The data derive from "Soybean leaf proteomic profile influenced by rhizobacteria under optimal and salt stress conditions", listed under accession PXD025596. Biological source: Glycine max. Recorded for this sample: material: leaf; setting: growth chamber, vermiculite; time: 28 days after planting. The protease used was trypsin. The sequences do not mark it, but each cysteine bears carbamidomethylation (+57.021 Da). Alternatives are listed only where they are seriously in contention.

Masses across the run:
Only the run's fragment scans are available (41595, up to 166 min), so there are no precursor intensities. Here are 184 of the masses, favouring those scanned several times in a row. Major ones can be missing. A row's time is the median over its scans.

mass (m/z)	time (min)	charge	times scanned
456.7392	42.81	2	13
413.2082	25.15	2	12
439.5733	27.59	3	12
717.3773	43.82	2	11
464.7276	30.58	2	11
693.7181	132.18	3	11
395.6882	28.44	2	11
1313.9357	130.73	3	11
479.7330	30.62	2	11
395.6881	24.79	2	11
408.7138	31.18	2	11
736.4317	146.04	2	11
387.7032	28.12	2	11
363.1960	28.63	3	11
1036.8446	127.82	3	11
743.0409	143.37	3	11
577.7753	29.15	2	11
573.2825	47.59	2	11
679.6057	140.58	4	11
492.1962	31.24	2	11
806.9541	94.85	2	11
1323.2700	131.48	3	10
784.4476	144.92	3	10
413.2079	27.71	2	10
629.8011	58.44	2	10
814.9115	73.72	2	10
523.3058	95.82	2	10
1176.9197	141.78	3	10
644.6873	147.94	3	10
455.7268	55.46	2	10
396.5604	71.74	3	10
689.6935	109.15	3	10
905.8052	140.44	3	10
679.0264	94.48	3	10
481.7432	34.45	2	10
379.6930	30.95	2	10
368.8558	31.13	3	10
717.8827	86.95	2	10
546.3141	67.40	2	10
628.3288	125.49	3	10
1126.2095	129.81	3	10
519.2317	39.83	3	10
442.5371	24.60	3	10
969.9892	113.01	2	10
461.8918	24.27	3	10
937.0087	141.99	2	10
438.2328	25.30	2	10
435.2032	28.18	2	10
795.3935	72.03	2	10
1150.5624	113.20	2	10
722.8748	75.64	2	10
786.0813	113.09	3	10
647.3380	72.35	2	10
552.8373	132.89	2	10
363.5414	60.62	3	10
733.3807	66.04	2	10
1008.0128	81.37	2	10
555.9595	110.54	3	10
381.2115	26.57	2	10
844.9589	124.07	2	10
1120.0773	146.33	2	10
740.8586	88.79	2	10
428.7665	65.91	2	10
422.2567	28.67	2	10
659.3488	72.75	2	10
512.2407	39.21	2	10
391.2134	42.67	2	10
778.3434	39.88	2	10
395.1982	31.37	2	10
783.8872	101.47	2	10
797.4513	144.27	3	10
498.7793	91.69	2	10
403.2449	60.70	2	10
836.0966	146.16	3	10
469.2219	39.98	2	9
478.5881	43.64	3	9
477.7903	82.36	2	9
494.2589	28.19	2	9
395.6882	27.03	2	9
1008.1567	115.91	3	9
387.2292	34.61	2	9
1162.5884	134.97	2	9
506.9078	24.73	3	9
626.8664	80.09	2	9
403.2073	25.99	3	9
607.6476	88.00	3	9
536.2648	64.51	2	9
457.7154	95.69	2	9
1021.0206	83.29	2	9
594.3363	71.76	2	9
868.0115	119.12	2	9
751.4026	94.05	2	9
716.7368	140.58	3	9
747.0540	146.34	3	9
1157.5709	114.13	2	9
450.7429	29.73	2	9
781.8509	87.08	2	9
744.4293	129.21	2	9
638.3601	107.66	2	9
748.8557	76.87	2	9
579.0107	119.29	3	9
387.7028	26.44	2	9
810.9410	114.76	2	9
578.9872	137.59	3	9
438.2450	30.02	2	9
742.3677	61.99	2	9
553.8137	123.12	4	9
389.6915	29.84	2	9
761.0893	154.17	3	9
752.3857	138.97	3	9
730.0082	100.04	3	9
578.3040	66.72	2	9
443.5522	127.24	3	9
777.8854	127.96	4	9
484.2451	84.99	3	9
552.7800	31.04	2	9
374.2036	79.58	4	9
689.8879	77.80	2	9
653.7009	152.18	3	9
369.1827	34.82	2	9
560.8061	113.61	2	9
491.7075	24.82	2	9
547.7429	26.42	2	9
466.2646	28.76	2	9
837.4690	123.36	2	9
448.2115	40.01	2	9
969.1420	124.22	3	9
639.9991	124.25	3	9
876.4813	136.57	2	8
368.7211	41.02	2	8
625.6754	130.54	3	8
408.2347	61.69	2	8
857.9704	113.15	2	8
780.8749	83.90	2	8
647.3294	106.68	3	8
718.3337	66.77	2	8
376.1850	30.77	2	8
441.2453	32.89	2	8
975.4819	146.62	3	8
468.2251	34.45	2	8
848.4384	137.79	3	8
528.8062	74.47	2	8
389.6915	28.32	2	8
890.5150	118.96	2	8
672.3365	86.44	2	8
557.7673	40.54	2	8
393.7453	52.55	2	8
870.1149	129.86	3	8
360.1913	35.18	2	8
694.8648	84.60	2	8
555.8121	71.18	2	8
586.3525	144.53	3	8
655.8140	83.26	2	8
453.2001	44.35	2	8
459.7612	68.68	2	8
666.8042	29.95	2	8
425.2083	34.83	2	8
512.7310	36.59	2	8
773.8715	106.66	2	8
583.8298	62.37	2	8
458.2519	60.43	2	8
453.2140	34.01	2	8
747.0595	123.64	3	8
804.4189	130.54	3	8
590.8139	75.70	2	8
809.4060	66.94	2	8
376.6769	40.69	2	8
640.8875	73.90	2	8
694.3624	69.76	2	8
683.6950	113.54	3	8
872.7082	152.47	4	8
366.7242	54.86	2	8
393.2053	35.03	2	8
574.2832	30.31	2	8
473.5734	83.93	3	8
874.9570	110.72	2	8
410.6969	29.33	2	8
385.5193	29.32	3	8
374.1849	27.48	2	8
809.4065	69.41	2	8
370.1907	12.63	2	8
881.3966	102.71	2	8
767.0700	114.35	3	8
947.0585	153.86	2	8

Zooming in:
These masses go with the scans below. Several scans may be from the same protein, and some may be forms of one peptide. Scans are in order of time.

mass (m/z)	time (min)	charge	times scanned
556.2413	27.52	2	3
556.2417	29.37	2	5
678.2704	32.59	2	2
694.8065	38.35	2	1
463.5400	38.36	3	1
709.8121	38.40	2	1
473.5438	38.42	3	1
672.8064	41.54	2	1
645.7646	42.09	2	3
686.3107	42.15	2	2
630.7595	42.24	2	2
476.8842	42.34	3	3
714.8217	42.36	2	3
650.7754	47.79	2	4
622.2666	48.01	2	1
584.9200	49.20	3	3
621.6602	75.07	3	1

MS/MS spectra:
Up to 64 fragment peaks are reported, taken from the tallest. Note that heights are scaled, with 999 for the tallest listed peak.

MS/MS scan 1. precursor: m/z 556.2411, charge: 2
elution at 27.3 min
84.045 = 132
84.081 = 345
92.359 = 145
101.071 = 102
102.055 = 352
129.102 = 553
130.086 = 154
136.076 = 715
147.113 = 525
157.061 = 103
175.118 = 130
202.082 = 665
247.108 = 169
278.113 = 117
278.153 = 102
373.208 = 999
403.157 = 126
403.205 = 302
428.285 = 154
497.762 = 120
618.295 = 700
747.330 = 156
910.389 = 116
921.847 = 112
Interpreted peaks:
  175.118 y1
  403.205 y5
  618.295 y7
  747.330 y8
  910.389 y9
  202.082 b2
  84.045 imm(E-H2O)
  101.071 imm(Q)
  102.055 imm(E)
  136.076 imm(Y)
Matches:
1. SNYESQGGGGR, probability 0.99

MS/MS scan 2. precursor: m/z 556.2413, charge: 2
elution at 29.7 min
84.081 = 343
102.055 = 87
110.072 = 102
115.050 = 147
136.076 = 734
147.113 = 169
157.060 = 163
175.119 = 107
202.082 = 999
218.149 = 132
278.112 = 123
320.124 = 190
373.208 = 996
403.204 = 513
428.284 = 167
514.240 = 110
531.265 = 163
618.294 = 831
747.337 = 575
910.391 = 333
Same precursor as scan 1, but 2 min later. The peaks in common include scan 1's b2, y1, y5, y7 and y8.
Interpreted peaks:
  175.119 y1
  403.204 y5
  531.265 y6
  618.294 y7
  747.337 y8
  202.082 b2
  514.240 y6-NH3
  115.050 internal GG
  278.112 internal NY
  102.055 imm(E)
  136.076 imm(Y)
Matches:
1. SNYESQGGGGR, probability 0.99

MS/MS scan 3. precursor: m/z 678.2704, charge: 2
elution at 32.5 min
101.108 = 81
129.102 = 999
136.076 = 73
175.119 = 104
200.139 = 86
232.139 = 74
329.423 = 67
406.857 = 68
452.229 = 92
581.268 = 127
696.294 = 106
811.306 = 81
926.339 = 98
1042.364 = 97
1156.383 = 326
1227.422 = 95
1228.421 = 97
Interpreted peaks:
  175.119 y1
  232.139 y2
  452.229 y4
  581.268 y5
  696.294 y6
  811.306 y7
  926.339 y8
  1156.383 y10
  1227.422 y11
  200.139 b2
  101.108 a1
  136.076 imm(Y)
  1228.421 y11 isotope
Matches:
1. KADDDDDEGYGR, probability 0.99

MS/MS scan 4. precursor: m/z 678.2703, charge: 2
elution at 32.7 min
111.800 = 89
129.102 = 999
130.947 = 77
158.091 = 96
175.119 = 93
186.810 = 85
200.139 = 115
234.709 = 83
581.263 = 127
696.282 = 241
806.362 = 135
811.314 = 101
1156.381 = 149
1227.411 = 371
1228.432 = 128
Same precursor as scan 3 and at about the same time. The peaks in common include scan 3's b2, y1, y5, y6, y7, y10 and y11.
Interpreted peaks:
  175.119 y1
  581.263 y5
  696.282 y6
  811.314 y7
  1156.381 y10
  1227.411 y11
  200.139 b2
  158.091 y1-NH3
Matches:
1. KADDDDDEGYGR, probability 0.90

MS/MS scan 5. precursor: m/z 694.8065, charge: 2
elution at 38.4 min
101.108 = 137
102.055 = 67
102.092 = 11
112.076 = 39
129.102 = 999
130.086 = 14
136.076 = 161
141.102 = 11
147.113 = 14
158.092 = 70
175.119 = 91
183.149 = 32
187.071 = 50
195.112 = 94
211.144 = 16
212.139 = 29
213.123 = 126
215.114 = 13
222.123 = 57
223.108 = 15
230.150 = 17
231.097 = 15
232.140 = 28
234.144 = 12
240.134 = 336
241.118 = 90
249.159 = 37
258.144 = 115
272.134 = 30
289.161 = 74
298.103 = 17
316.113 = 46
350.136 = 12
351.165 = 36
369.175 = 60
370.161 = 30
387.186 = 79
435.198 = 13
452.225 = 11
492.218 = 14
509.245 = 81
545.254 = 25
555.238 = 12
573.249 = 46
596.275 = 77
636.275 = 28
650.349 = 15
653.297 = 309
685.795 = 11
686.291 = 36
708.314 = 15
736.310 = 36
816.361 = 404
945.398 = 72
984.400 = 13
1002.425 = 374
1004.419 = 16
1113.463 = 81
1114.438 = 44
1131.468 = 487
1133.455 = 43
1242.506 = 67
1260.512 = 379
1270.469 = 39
Interpreted peaks:
  175.119 y1
  232.140 y2
  289.161 y3
  452.225 y4
  509.245 y5
  596.275 y6
  653.297 y7
  816.361 y8
  945.398 y9
  1002.425 y10
  1131.468 y11
  1260.512 y12
  258.144 b2
  387.186 b3
  573.249 b5
  736.310 b6
  158.092 y1-NH3
  215.114 y2-NH3
  272.134 y3-NH3
  435.198 y4-NH3
  492.218 y5-NH3
  636.275 y7-NH3
  1113.463 y11-H2O
  1114.438 y11-NH3
  1242.506 y12-H2O
  240.134 b2-H2O
  241.118 b2-NH3
  369.175 b3-H2O
  370.161 b3-NH3
  555.238 b5-H2O
  101.108 a1
  230.150 a2
  545.254 a5
  708.314 a6
  685.795 prec-H2O^2+
  686.291 prec-NH3^2+
  187.071 internal EG
  298.103 internal EEG-H2O
  316.113 internal EEG
  350.136 internal GEY
  102.055 imm(E)
  136.076 imm(Y)
Matches:
1. KEEGEYGSGYGGR, probability 0.99

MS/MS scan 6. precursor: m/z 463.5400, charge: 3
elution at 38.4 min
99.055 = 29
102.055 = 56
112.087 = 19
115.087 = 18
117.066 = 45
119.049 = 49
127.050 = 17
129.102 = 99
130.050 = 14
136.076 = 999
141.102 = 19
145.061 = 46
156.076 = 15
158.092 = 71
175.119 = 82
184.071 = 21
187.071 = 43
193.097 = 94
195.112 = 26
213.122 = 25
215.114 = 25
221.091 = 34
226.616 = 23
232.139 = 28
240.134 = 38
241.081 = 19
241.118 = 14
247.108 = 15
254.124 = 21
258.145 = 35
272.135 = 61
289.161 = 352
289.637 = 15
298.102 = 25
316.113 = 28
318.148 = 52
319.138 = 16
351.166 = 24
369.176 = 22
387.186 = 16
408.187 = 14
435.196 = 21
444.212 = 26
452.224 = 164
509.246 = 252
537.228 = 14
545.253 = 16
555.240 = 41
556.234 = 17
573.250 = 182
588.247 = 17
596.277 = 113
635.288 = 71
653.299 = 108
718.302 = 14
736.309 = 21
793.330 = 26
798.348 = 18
The same neutral mass as scan 5, in a different charge state and at about the same time. Recurring here: that scan's b6, y1, y2, y3, y4, y5, y6 and y7.
Interpreted peaks:
  175.119 y1
  232.139 y2
  289.161 y3
  452.224 y4
  226.616 y4^2+
  509.246 y5
  596.277 y6
  653.299 y7
  258.145 b2
  387.186 b3
  444.212 b4
  573.250 b5
  736.309 b6
  793.330 b7
  158.092 y1-NH3
  215.114 y2-NH3
  272.135 y3-NH3
  435.196 y4-NH3
  289.637 y6-H2O^2+
  635.288 y7-H2O
  318.148 y7-H2O^2+
  798.348 y8-H2O
  240.134 b2-H2O
  241.118 b2-NH3
  369.176 b3-H2O
  555.240 b5-H2O
  718.302 b6-H2O
  545.253 a5
  117.066 internal GS-CO
  127.050 internal GS-H2O
  145.061 internal GS
  187.071 internal EG
  193.097 internal YG-CO
  221.091 internal YG
  298.102 internal EEG-H2O
  316.113 internal EEG
  102.055 imm(E)
  112.087 imm(R-NH3)
  136.076 imm(Y)
Matches:
1. KEEGEYGSGYGGR, probability 0.99

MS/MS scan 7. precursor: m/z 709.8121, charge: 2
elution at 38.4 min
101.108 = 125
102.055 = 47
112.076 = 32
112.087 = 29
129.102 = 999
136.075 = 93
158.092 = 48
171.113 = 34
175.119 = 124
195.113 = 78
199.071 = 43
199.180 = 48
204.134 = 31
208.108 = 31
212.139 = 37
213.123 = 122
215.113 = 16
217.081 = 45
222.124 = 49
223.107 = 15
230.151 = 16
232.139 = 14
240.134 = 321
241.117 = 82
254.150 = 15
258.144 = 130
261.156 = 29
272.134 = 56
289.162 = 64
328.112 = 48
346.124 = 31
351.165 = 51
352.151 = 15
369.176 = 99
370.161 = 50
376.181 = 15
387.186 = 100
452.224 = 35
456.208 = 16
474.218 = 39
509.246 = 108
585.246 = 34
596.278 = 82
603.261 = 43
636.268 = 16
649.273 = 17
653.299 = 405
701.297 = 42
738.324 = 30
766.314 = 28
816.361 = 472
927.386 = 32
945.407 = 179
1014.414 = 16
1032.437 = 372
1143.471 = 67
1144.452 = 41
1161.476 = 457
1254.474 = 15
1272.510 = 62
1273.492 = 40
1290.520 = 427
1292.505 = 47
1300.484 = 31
Interpreted peaks:
  175.119 y1
  232.139 y2
  289.162 y3
  452.224 y4
  509.246 y5
  596.278 y6
  653.299 y7
  816.361 y8
  945.407 y9
  1032.437 y10
  1161.476 y11
  1290.520 y12
  258.144 b2
  387.186 b3
  474.218 b4
  603.261 b5
  158.092 y1-NH3
  215.113 y2-NH3
  272.134 y3-NH3
  636.268 y7-NH3
  927.386 y9-H2O
  1143.471 y11-H2O
  1144.452 y11-NH3
  1272.510 y12-H2O
  1273.492 y12-NH3
  240.134 b2-H2O
  241.117 b2-NH3
  369.176 b3-H2O
  370.161 b3-NH3
  456.208 b4-H2O
  585.246 b5-H2O
  101.108 a1
  230.151 a2
  701.297 prec-NH3^2+
  199.071 internal ES-H2O
  217.081 internal ES
  328.112 internal EES-H2O
  346.124 internal EES
  102.055 imm(E)
  112.087 imm(R-NH3)
  136.075 imm(Y)
Matches:
1. KEESEYGSGYGGR, probability 0.99

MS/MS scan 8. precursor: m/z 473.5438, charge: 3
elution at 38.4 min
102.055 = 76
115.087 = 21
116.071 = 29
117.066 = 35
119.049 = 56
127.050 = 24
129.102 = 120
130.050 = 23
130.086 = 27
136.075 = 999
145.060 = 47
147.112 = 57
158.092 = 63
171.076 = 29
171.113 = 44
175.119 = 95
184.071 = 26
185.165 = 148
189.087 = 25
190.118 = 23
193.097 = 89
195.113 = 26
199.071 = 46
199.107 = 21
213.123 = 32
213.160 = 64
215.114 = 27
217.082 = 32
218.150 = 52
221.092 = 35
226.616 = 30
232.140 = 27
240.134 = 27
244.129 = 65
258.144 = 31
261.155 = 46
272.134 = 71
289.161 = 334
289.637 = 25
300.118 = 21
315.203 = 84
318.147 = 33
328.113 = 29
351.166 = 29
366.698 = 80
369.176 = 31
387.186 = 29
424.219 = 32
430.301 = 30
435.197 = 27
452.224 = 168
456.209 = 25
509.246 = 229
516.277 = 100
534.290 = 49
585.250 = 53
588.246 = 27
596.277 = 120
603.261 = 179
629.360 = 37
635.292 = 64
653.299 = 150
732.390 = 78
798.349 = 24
Same neutral mass as scan 7, at another charge and at about the same time. The peaks in common include that scan's b5, y1, y2, y3, y4, y5, y6 and y7.
Interpreted peaks:
  175.119 y1
  232.140 y2
  289.161 y3
  452.224 y4
  226.616 y4^2+
  509.246 y5
  596.277 y6
  653.299 y7
  258.144 b2
  387.186 b3
  603.261 b5
  158.092 y1-NH3
  215.114 y2-NH3
  272.134 y3-NH3
  435.197 y4-NH3
  289.637 y6-H2O^2+
  635.292 y7-H2O
  318.147 y7-H2O^2+
  798.349 y8-H2O
  240.134 b2-H2O
  369.176 b3-H2O
  456.209 b4-H2O
  585.250 b5-H2O
  117.066 internal GS-CO
  127.050 internal GS-H2O
  145.060 internal GS
  189.087 internal ES-CO
  193.097 internal YG-CO
  199.071 internal ES-H2O
  217.082 internal ES
  221.092 internal YG
  102.055 imm(E)
  136.075 imm(Y)
Matches:
1. KEESEYGSGYGGR, probability 0.99

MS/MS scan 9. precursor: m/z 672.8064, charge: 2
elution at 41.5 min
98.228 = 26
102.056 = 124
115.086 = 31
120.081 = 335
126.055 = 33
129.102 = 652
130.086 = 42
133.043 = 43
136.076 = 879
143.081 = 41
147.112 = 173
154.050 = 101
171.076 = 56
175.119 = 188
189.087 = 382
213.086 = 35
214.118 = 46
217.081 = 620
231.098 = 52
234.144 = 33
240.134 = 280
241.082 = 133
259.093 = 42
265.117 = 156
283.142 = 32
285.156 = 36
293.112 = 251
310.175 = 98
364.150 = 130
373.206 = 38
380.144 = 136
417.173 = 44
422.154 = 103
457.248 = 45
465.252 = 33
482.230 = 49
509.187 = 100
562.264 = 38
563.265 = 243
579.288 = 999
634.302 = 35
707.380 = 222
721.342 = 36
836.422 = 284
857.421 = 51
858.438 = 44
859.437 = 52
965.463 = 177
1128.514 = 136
Interpreted peaks:
  175.119 y1
  482.230 y4
  579.288 y5
  707.380 y6
  836.422 y7
  965.463 y8
  217.081 b2
  380.144 b3
  509.187 b4
  562.264 y5-NH3
  189.087 a2
  231.098 internal EE-CO
  241.082 internal EE-H2O
  259.093 internal EE
  265.117 internal EY-CO
  293.112 internal EY
  422.154 internal EYE
  102.056 imm(E)
  136.076 imm(Y)
Matches:
1. SEYEEKPSYGR, probability 0.99

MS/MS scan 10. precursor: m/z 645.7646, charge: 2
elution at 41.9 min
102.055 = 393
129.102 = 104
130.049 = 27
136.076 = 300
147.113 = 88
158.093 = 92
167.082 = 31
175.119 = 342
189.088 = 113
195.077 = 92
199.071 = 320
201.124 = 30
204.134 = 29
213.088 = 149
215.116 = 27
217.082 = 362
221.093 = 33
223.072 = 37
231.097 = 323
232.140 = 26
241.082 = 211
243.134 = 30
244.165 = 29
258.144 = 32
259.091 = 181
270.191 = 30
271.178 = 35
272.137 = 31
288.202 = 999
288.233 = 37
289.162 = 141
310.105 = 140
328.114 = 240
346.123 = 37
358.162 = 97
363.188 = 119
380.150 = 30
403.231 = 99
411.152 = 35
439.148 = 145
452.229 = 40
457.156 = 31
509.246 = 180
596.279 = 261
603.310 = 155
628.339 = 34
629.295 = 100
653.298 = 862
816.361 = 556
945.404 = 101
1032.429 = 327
Relative to scan 8, the neutral mass is about 128.09 Da lighter. The peaks in common include scan 8's y1, y2, y3, y4, y5, y6 and y7. Moved by the same mass: scan 8's b3 to 259.091 (b2 here).
Interpreted peaks:
  175.119 y1
  232.140 y2
  289.162 y3
  452.229 y4
  509.246 y5
  596.279 y6
  653.298 y7
  816.361 y8
  945.404 y9
  1032.429 y10
  259.091 b2
  346.123 b3
  158.093 y1-NH3
  215.116 y2-NH3
  272.137 y3-NH3
  241.082 b2-H2O
  328.114 b3-H2O
  457.156 b4-H2O
  102.055 a1
  231.097 a2
  189.088 internal ES-CO
  199.071 internal ES-H2O
  217.082 internal ES
  221.093 internal YG
  136.076 imm(Y)
Matches:
1. EESEYGSGYGGR, probability 0.99

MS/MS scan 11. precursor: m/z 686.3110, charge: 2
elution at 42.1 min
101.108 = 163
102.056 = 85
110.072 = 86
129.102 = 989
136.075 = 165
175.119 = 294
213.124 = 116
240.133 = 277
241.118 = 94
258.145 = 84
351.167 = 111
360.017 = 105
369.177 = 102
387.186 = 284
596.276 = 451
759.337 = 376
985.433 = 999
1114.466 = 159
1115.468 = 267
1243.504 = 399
Interpreted peaks:
  175.119 y1
  596.276 y6
  759.337 y7
  985.433 y9
  1114.466 y10
  1243.504 y11
  258.145 b2
  387.186 b3
  240.133 b2-H2O
  241.118 b2-NH3
  369.177 b3-H2O
  101.108 a1
  102.056 imm(E)
  136.075 imm(Y)
Matches:
1. KEEPEYGSGYGR, probability 0.99

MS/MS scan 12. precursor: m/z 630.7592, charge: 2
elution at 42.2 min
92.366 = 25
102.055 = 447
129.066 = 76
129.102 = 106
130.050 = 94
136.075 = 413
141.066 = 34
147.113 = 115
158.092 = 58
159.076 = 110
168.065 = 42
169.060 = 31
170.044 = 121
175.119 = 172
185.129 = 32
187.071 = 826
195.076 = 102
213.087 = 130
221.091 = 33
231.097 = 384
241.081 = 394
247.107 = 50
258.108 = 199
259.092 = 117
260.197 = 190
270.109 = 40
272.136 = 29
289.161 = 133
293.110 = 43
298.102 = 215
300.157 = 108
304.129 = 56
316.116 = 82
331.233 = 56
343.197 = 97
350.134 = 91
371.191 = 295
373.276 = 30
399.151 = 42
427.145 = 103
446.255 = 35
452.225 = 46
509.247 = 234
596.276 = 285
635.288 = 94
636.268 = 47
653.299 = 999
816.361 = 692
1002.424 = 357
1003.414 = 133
Against scan 6, this peptide measures about 128.09 Da lighter. The peaks in common include scan 6's y1, y3, y4, y5, y6 and y7. Shifted by that mass: that scan's b3 to 259.092 (b2 here), b4 to 316.116 (b3 here).
Interpreted peaks:
  175.119 y1
  289.161 y3
  452.225 y4
  509.247 y5
  596.276 y6
  653.299 y7
  816.361 y8
  1002.424 y10
  259.092 b2
  316.116 b3
  158.092 y1-NH3
  272.136 y3-NH3
  635.288 y7-H2O
  636.268 y7-NH3
  241.081 b2-H2O
  298.102 b3-H2O
  427.145 b4-H2O
  102.055 a1
  231.097 a2
  159.076 internal EG-CO
  169.060 internal EG-H2O
  187.071 internal EG
  221.091 internal YG
  293.110 internal EY
  350.134 internal GEY
  136.075 imm(Y)
Matches:
1. EEGEYGSGYGGR, probability 0.99

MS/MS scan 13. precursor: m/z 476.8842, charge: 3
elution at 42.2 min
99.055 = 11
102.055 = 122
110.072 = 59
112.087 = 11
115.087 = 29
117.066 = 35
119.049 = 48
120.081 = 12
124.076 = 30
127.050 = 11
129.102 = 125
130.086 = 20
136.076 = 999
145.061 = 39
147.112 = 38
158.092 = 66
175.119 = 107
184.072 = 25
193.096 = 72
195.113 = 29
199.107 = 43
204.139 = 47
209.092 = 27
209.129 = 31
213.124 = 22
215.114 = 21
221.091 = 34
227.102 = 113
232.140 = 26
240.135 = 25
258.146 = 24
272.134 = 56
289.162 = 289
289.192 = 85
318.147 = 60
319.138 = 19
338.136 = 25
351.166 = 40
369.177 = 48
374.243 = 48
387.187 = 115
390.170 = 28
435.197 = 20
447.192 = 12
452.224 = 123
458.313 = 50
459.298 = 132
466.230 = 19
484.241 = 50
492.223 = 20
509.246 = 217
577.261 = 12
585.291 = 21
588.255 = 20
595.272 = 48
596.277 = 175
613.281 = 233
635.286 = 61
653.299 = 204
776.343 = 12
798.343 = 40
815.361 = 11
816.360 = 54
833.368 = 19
Interpreted peaks:
  175.119 y1
  232.140 y2
  289.162 y3
  452.224 y4
  509.246 y5
  596.277 y6
  653.299 y7
  816.360 y8
  258.146 b2
  387.187 b3
  484.241 b4
  613.281 b5
  776.343 b6
  833.368 b7
  158.092 y1-NH3
  215.114 y2-NH3
  272.134 y3-NH3
  435.197 y4-NH3
  492.223 y5-NH3
  635.286 y7-H2O
  318.147 y7-H2O^2+
  798.343 y8-H2O
  240.135 b2-H2O
  369.177 b3-H2O
  466.230 b4-H2O
  595.272 b5-H2O
  815.361 b7-H2O
  585.291 a5
  117.066 internal GS-CO
  127.050 internal GS-H2O
  145.061 internal GS
  193.096 internal YG-CO
  199.107 internal EP-CO
  209.092 internal EP-H2O
  221.091 internal YG
  227.102 internal EP
  102.055 imm(E)
  112.087 imm(R-NH3)
  136.076 imm(Y)
Matches:
1. KEEPEYGSGYGGR, probability 0.99

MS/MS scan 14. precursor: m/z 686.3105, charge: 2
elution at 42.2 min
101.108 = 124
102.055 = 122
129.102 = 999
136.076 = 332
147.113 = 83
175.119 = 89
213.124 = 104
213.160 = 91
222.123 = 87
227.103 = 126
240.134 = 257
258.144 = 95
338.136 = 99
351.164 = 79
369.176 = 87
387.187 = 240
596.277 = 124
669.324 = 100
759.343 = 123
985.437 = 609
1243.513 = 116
Same precursor as scan 11 and at about the same time. Shared peaks include that scan's b2, b3, y1, y6, y7, y9 and y11.
Interpreted peaks:
  175.119 y1
  596.277 y6
  759.343 y7
  985.437 y9
  1243.513 y11
  258.144 b2
  387.187 b3
  240.134 b2-H2O
  369.176 b3-H2O
  101.108 a1
  227.103 internal EP
  102.055 imm(E)
  136.076 imm(Y)
Matches:
1. KEEPEYGSGYGR, probability 0.99

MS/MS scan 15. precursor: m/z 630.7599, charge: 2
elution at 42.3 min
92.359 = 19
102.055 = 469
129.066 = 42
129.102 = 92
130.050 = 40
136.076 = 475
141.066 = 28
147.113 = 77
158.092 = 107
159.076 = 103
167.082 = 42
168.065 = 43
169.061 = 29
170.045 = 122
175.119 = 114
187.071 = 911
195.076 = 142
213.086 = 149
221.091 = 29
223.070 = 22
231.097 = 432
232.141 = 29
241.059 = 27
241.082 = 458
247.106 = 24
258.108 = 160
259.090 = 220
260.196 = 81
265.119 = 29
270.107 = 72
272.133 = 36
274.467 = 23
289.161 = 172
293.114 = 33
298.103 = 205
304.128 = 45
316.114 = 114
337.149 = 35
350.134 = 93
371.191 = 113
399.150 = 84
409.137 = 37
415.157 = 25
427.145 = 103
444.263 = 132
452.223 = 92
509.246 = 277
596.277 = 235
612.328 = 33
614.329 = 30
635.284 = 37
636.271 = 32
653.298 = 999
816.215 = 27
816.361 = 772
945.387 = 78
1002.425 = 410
Same precursor as scan 12 and at about the same time. Recurring here: scan 12's y1, y3, y4, y5, y6, y7, y8 and y10.
Interpreted peaks:
  175.119 y1
  232.141 y2
  289.161 y3
  452.223 y4
  509.246 y5
  596.277 y6
  653.298 y7
  816.361 y8
  1002.425 y10
  259.090 b2
  316.114 b3
  158.092 y1-NH3
  272.133 y3-NH3
  635.284 y7-H2O
  636.271 y7-NH3
  241.082 b2-H2O
  298.103 b3-H2O
  427.145 b4-H2O
  102.055 a1
  231.097 a2
  159.076 internal EG-CO
  169.061 internal EG-H2O
  187.071 internal EG
  221.091 internal YG
  265.119 internal EY-CO
  293.114 internal EY
  350.134 internal GEY
  136.076 imm(Y)
Matches:
1. EEGEYGSGYGGR, probability 0.99

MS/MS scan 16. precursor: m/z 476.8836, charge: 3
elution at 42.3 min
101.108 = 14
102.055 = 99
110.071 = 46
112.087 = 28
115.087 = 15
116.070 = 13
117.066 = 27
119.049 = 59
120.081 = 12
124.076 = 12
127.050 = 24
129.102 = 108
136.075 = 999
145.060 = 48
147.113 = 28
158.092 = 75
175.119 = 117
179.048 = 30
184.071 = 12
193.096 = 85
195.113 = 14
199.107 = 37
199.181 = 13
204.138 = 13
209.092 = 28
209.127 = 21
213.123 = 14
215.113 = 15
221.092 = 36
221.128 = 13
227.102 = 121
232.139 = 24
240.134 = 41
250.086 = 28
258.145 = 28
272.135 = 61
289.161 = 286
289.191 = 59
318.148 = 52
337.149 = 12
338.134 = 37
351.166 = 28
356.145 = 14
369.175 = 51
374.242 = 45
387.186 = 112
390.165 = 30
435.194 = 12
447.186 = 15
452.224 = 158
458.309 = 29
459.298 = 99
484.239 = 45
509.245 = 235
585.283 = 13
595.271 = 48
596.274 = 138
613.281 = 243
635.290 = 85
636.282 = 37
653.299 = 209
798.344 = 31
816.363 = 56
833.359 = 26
The same precursor as scan 13 and at about the same time. The peaks in common include scan 13's y1, y2, y3, y4, y5, y6, y7 and y8.
Interpreted peaks:
  175.119 y1
  232.139 y2
  289.161 y3
  452.224 y4
  509.245 y5
  596.274 y6
  653.299 y7
  816.363 y8
  258.145 b2
  387.186 b3
  484.239 b4
  613.281 b5
  833.359 b7
  158.092 y1-NH3
  215.113 y2-NH3
  272.135 y3-NH3
  435.194 y4-NH3
  635.290 y7-H2O
  318.148 y7-H2O^2+
  798.344 y8-H2O
  240.134 b2-H2O
  369.175 b3-H2O
  595.271 b5-H2O
  101.108 a1
  585.283 a5
  117.066 internal GS-CO
  127.050 internal GS-H2O
  145.060 internal GS
  193.096 internal YG-CO
  199.107 internal EP-CO
  209.092 internal EP-H2O
  221.092 internal YG
  227.102 internal EP
  338.134 internal EEP-H2O
  356.145 internal EEP
  390.165 internal PEY
  447.186 internal PEYG
  102.055 imm(E)
  112.087 imm(R-NH3)
  136.075 imm(Y)
Matches:
1. KEEPEYGSGYGGR, probability 0.99

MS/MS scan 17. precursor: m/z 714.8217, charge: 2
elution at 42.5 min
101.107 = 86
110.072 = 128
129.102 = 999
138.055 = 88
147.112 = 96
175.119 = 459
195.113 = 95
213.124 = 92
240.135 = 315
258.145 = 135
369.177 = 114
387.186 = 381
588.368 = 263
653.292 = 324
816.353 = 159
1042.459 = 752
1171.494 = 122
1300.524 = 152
Same neutral mass as scan 16, at another charge and at about the same time. Recurring here: scan 16's b2, b3, y1, y7 and y8.
Interpreted peaks:
  175.119 y1
  653.292 y7
  816.353 y8
  1042.459 y10
  1171.494 y11
  1300.524 y12
  258.145 b2
  387.186 b3
  240.135 b2-H2O
  369.177 b3-H2O
  101.107 a1
Matches:
1. KEEPEYGSGYGGR, probability 0.99

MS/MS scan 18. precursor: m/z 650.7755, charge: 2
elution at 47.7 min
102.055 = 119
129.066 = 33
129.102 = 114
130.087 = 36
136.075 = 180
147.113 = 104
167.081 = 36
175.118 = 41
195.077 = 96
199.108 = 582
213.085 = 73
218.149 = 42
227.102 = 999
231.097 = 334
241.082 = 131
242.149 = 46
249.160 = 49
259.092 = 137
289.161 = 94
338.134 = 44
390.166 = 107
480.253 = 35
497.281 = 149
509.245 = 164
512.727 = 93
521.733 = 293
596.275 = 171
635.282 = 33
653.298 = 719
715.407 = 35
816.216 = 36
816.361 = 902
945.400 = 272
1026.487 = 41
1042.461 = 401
Against scan 17, this peptide measures about 128.09 Da lighter. The peaks in common include scan 17's y1, y7, y8 and y10. Shifted by that mass: that scan's b3 to 259.092 (b2 here).
Interpreted peaks:
  175.118 y1
  289.161 y3
  509.245 y5
  596.275 y6
  653.298 y7
  816.361 y8
  945.400 y9
  1042.461 y10
  521.733 y10^2+
  259.092 b2
  635.282 y7-H2O
  512.727 y10-H2O^2+
  241.082 b2-H2O
  338.134 b3-H2O
  102.055 a1
  231.097 a2
  199.108 internal EP-CO
  227.102 internal EP
  390.166 internal PEY
  136.075 imm(Y)
Matches:
1. EEPEYGSGYGGR, probability 0.99

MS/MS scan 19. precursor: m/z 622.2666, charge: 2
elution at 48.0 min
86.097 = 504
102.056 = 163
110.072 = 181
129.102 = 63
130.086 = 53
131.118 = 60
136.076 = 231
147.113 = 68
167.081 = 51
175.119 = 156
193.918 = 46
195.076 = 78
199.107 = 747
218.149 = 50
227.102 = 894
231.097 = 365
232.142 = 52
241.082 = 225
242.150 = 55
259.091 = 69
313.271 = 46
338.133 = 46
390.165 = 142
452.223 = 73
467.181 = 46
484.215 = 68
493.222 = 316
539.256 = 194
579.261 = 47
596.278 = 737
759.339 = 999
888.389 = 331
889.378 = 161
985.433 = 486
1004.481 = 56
Relative to scan 14, the neutral mass is about 128.09 Da lighter. Shared peaks include that scan's y1, y6, y7 and y9. Moved by the same mass: scan 14's b3 to 259.091 (b2 here).
Interpreted peaks:
  175.119 y1
  232.142 y2
  452.223 y4
  539.256 y5
  596.278 y6
  759.339 y7
  888.389 y8
  985.433 y9
  493.222 y9^2+
  259.091 b2
  579.261 y6-NH3
  484.215 y9-H2O^2+
  241.082 b2-H2O
  338.133 b3-H2O
  467.181 b4-H2O
  102.056 a1
  231.097 a2
  199.107 internal EP-CO
  227.102 internal EP
  390.165 internal PEY
  136.076 imm(Y)
Matches:
1. EEPEYGSGYGR, probability 0.99

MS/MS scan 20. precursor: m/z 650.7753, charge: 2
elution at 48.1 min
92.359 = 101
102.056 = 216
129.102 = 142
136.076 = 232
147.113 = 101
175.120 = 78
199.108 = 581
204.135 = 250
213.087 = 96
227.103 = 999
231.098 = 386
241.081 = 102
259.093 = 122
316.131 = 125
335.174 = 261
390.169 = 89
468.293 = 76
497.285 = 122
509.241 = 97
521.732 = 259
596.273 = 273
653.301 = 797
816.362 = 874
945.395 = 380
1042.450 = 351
The same precursor as scan 18 and at about the same time. Shared peaks include scan 18's y1, y5, y6, y7, y8, y9, y10 and y10^2+.
Interpreted peaks:
  175.120 y1
  509.241 y5
  596.273 y6
  653.301 y7
  816.362 y8
  945.395 y9
  1042.450 y10
  521.732 y10^2+
  259.093 b2
  241.081 b2-H2O
  102.056 a1
  231.098 a2
  199.108 internal EP-CO
  227.103 internal EP
  136.076 imm(Y)
Matches:
1. EEPEYGSGYGGR, probability 0.99

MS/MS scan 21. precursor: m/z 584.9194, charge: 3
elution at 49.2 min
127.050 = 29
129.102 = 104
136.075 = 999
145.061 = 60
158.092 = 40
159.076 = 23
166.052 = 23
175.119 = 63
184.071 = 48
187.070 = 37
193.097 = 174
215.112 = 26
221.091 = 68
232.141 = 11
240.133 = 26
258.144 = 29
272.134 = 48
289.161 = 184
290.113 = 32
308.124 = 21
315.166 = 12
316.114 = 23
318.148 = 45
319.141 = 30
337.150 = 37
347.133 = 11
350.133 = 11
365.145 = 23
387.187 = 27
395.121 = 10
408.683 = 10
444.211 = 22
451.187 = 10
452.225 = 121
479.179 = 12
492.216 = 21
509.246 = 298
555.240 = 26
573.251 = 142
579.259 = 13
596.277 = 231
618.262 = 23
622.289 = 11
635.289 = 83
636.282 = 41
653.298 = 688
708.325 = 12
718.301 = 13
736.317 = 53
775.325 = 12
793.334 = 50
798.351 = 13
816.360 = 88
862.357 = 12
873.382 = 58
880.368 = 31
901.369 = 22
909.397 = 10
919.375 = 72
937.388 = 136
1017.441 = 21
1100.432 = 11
Interpreted peaks:
  175.119 y1
  232.141 y2
  289.161 y3
  452.225 y4
  509.246 y5
  596.277 y6
  653.298 y7
  816.360 y8
  408.683 y8^2+
  873.382 y9
  1017.441 y11
  258.144 b2
  387.187 b3
  444.211 b4
  573.251 b5
  736.317 b6
  793.334 b7
  880.368 b8
  937.388 b9
  158.092 y1-NH3
  215.112 y2-NH3
  272.134 y3-NH3
  492.216 y5-NH3
  635.289 y7-H2O
  318.148 y7-H2O^2+
  798.351 y8-H2O
  240.133 b2-H2O
  555.240 b5-H2O
  718.301 b6-H2O
  775.325 b7-H2O
  862.357 b8-H2O
  919.375 b9-H2O
  909.397 a9
  127.050 internal GS-H2O
  145.061 internal GS
  159.076 internal EG-CO
  187.070 internal EG
  193.097 internal YG-CO
  221.091 internal YG
  290.113 internal YGS-H2O
  308.124 internal YGS
  316.114 internal EEG
  350.133 internal GEY
  365.145 internal YGSG
  479.179 internal EGEY
  136.075 imm(Y)
Matches:
1. KEEGEYGSGYGSGYGGR, probability 0.99

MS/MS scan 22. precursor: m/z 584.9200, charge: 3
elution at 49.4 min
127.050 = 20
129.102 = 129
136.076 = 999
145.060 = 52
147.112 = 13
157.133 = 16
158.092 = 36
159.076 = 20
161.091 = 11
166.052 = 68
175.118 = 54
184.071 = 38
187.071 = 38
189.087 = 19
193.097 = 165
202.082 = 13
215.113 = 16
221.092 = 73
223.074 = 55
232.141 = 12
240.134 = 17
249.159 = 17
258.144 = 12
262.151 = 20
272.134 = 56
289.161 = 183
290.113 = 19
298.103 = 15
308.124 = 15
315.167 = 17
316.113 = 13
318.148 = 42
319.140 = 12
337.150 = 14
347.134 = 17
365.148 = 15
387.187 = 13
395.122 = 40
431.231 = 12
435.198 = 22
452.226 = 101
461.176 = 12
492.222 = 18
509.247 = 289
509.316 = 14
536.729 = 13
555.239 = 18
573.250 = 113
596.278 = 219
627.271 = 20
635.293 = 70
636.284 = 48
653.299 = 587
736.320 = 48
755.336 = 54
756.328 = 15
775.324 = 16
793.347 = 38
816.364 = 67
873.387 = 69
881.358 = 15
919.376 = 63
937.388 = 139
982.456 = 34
Same precursor as scan 21 and at about the same time. The peaks in common include that scan's y2, y3, y4, y5, y6, y7, y8 and y9.
Interpreted peaks:
  175.118 y1
  232.141 y2
  289.161 y3
  452.226 y4
  509.247 y5
  596.278 y6
  653.299 y7
  816.364 y8
  873.387 y9
  258.144 b2
  387.187 b3
  573.250 b5
  736.320 b6
  937.388 b9
  158.092 y1-NH3
  215.113 y2-NH3
  272.134 y3-NH3
  435.198 y4-NH3
  492.222 y5-NH3
  635.293 y7-H2O
  318.148 y7-H2O^2+
  240.134 b2-H2O
  555.239 b5-H2O
  775.324 b7-H2O
  919.376 b9-H2O
  127.050 internal GS-H2O
  145.060 internal GS
  159.076 internal EG-CO
  184.071 internal GSG-H2O
  187.071 internal EG
  193.097 internal YG-CO
  202.082 internal GSG
  221.092 internal YG
  290.113 internal YGS-H2O
  298.103 internal EEG-H2O
  308.124 internal YGS
  316.113 internal EEG
  365.148 internal YGSG
  136.076 imm(Y)
Matches:
1. KEEGEYGSGYGSGYGGR, probability 0.99

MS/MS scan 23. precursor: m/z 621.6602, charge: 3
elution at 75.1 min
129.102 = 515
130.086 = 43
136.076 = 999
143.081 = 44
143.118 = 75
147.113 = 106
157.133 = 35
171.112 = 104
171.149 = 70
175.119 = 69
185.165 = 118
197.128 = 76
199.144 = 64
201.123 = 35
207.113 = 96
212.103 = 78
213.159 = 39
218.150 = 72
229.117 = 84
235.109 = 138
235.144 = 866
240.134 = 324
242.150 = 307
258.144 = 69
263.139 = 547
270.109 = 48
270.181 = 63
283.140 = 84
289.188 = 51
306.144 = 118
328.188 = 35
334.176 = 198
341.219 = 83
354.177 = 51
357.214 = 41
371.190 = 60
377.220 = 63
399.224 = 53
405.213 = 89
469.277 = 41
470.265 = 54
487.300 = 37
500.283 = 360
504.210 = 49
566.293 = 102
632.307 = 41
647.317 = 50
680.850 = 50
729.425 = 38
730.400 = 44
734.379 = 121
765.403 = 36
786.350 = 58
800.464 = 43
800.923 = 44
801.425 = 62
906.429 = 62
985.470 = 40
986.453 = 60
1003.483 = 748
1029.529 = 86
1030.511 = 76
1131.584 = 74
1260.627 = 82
Interpreted peaks:
  147.113 y1
  218.150 y2
  289.188 y3
  500.283 y5
  734.379 y7
  906.429 y9
  1003.483 y10
  1131.584 y11
  566.293 y11^2+
  1260.627 y12
  765.403 y15^2+
  800.923 y16^2+
  263.139 b2
  334.176 b3
  405.213 b4
  129.102 y1-H2O
  130.086 y1-NH3
  201.123 y2-NH3
  985.470 y10-H2O
  986.453 y10-NH3
  470.265 b9-H2O^2+
  235.144 a2
  377.220 a4
  143.081 internal AA
  143.118 internal AV-CO
  171.112 internal AV
  171.149 internal VV-CO
  199.144 internal VV
  207.113 internal YA-CO
  212.103 internal PN
  229.117 internal VE
  235.109 internal YA
  240.134 internal EK-H2O
  242.150 internal AAV
  258.144 internal EK
  270.109 internal PGD
  270.181 internal AVV
  283.140 internal PNA
  306.144 internal YAA
  328.188 internal VVE
  341.219 internal AAVV
  354.177 internal PNAA
  357.214 internal VEK
  399.224 internal AVVE
  504.210 internal PGDSF
  136.076 imm(Y)
  801.425 y16^2+ isotope
Matches:
1. VYAAVVEKPGDSFPNAAK, probability 0.99

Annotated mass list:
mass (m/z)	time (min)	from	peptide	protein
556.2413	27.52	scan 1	SNYESQGGGGR	Uncharacterized protein (A0A0R0GW88)
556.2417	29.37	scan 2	SNYESQGGGGR	Uncharacterized protein (A0A0R0GW88)
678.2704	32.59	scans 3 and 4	KADDDDDEGYGR	Uncharacterized protein (A0A0R0GW88)
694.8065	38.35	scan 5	KEEGEYGSGYGGR	Uncharacterized protein (A0A0R0GW88)
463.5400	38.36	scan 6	KEEGEYGSGYGGR	Uncharacterized protein (A0A0R0GW88)
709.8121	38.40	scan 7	KEESEYGSGYGGR	Uncharacterized protein (A0A0R0GW88)
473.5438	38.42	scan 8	KEESEYGSGYGGR	Uncharacterized protein (A0A0R0GW88)
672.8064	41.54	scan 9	SEYEEKPSYGR	Uncharacterized protein (A0A0R0GW88)
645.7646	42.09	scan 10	EESEYGSGYGGR	Uncharacterized protein (A0A0R0GW88)
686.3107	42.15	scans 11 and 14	KEEPEYGSGYGR	Uncharacterized protein (A0A0R0GW88)
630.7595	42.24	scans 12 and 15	EEGEYGSGYGGR	Uncharacterized protein (A0A0R0GW88)
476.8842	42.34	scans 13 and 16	KEEPEYGSGYGGR	Uncharacterized protein (A0A0R0GW88)
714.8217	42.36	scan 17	KEEPEYGSGYGGR	Uncharacterized protein (A0A0R0GW88)
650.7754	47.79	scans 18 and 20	EEPEYGSGYGGR	Uncharacterized protein (A0A0R0GW88)
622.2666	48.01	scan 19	EEPEYGSGYGR	Uncharacterized protein (A0A0R0GW88)
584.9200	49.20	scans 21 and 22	KEEGEYGSGYGSGYGGR	Uncharacterized protein (A0A0R0GW88)
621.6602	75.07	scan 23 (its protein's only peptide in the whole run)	VYAAVVEKPGDSFPNAAK	Translation elongation factor EF1B beta/delta subunit guanine nucleotide exchange domain-containing protein (I1M786) (rests on one peptide)

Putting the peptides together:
- Scans 1, 2, 3, 4, 5, 6, 7, 8, 9, 10, 11, 12, 13, 14, 15, 16, 17, 18, 19, 20, 21 and 22: 12 peptides of Uncharacterized protein (GLYMA_13G061100, A0A0R0GW88). These scans cover residues 129-153, 180-222, 301-322 and 348-359 of its 388 residues.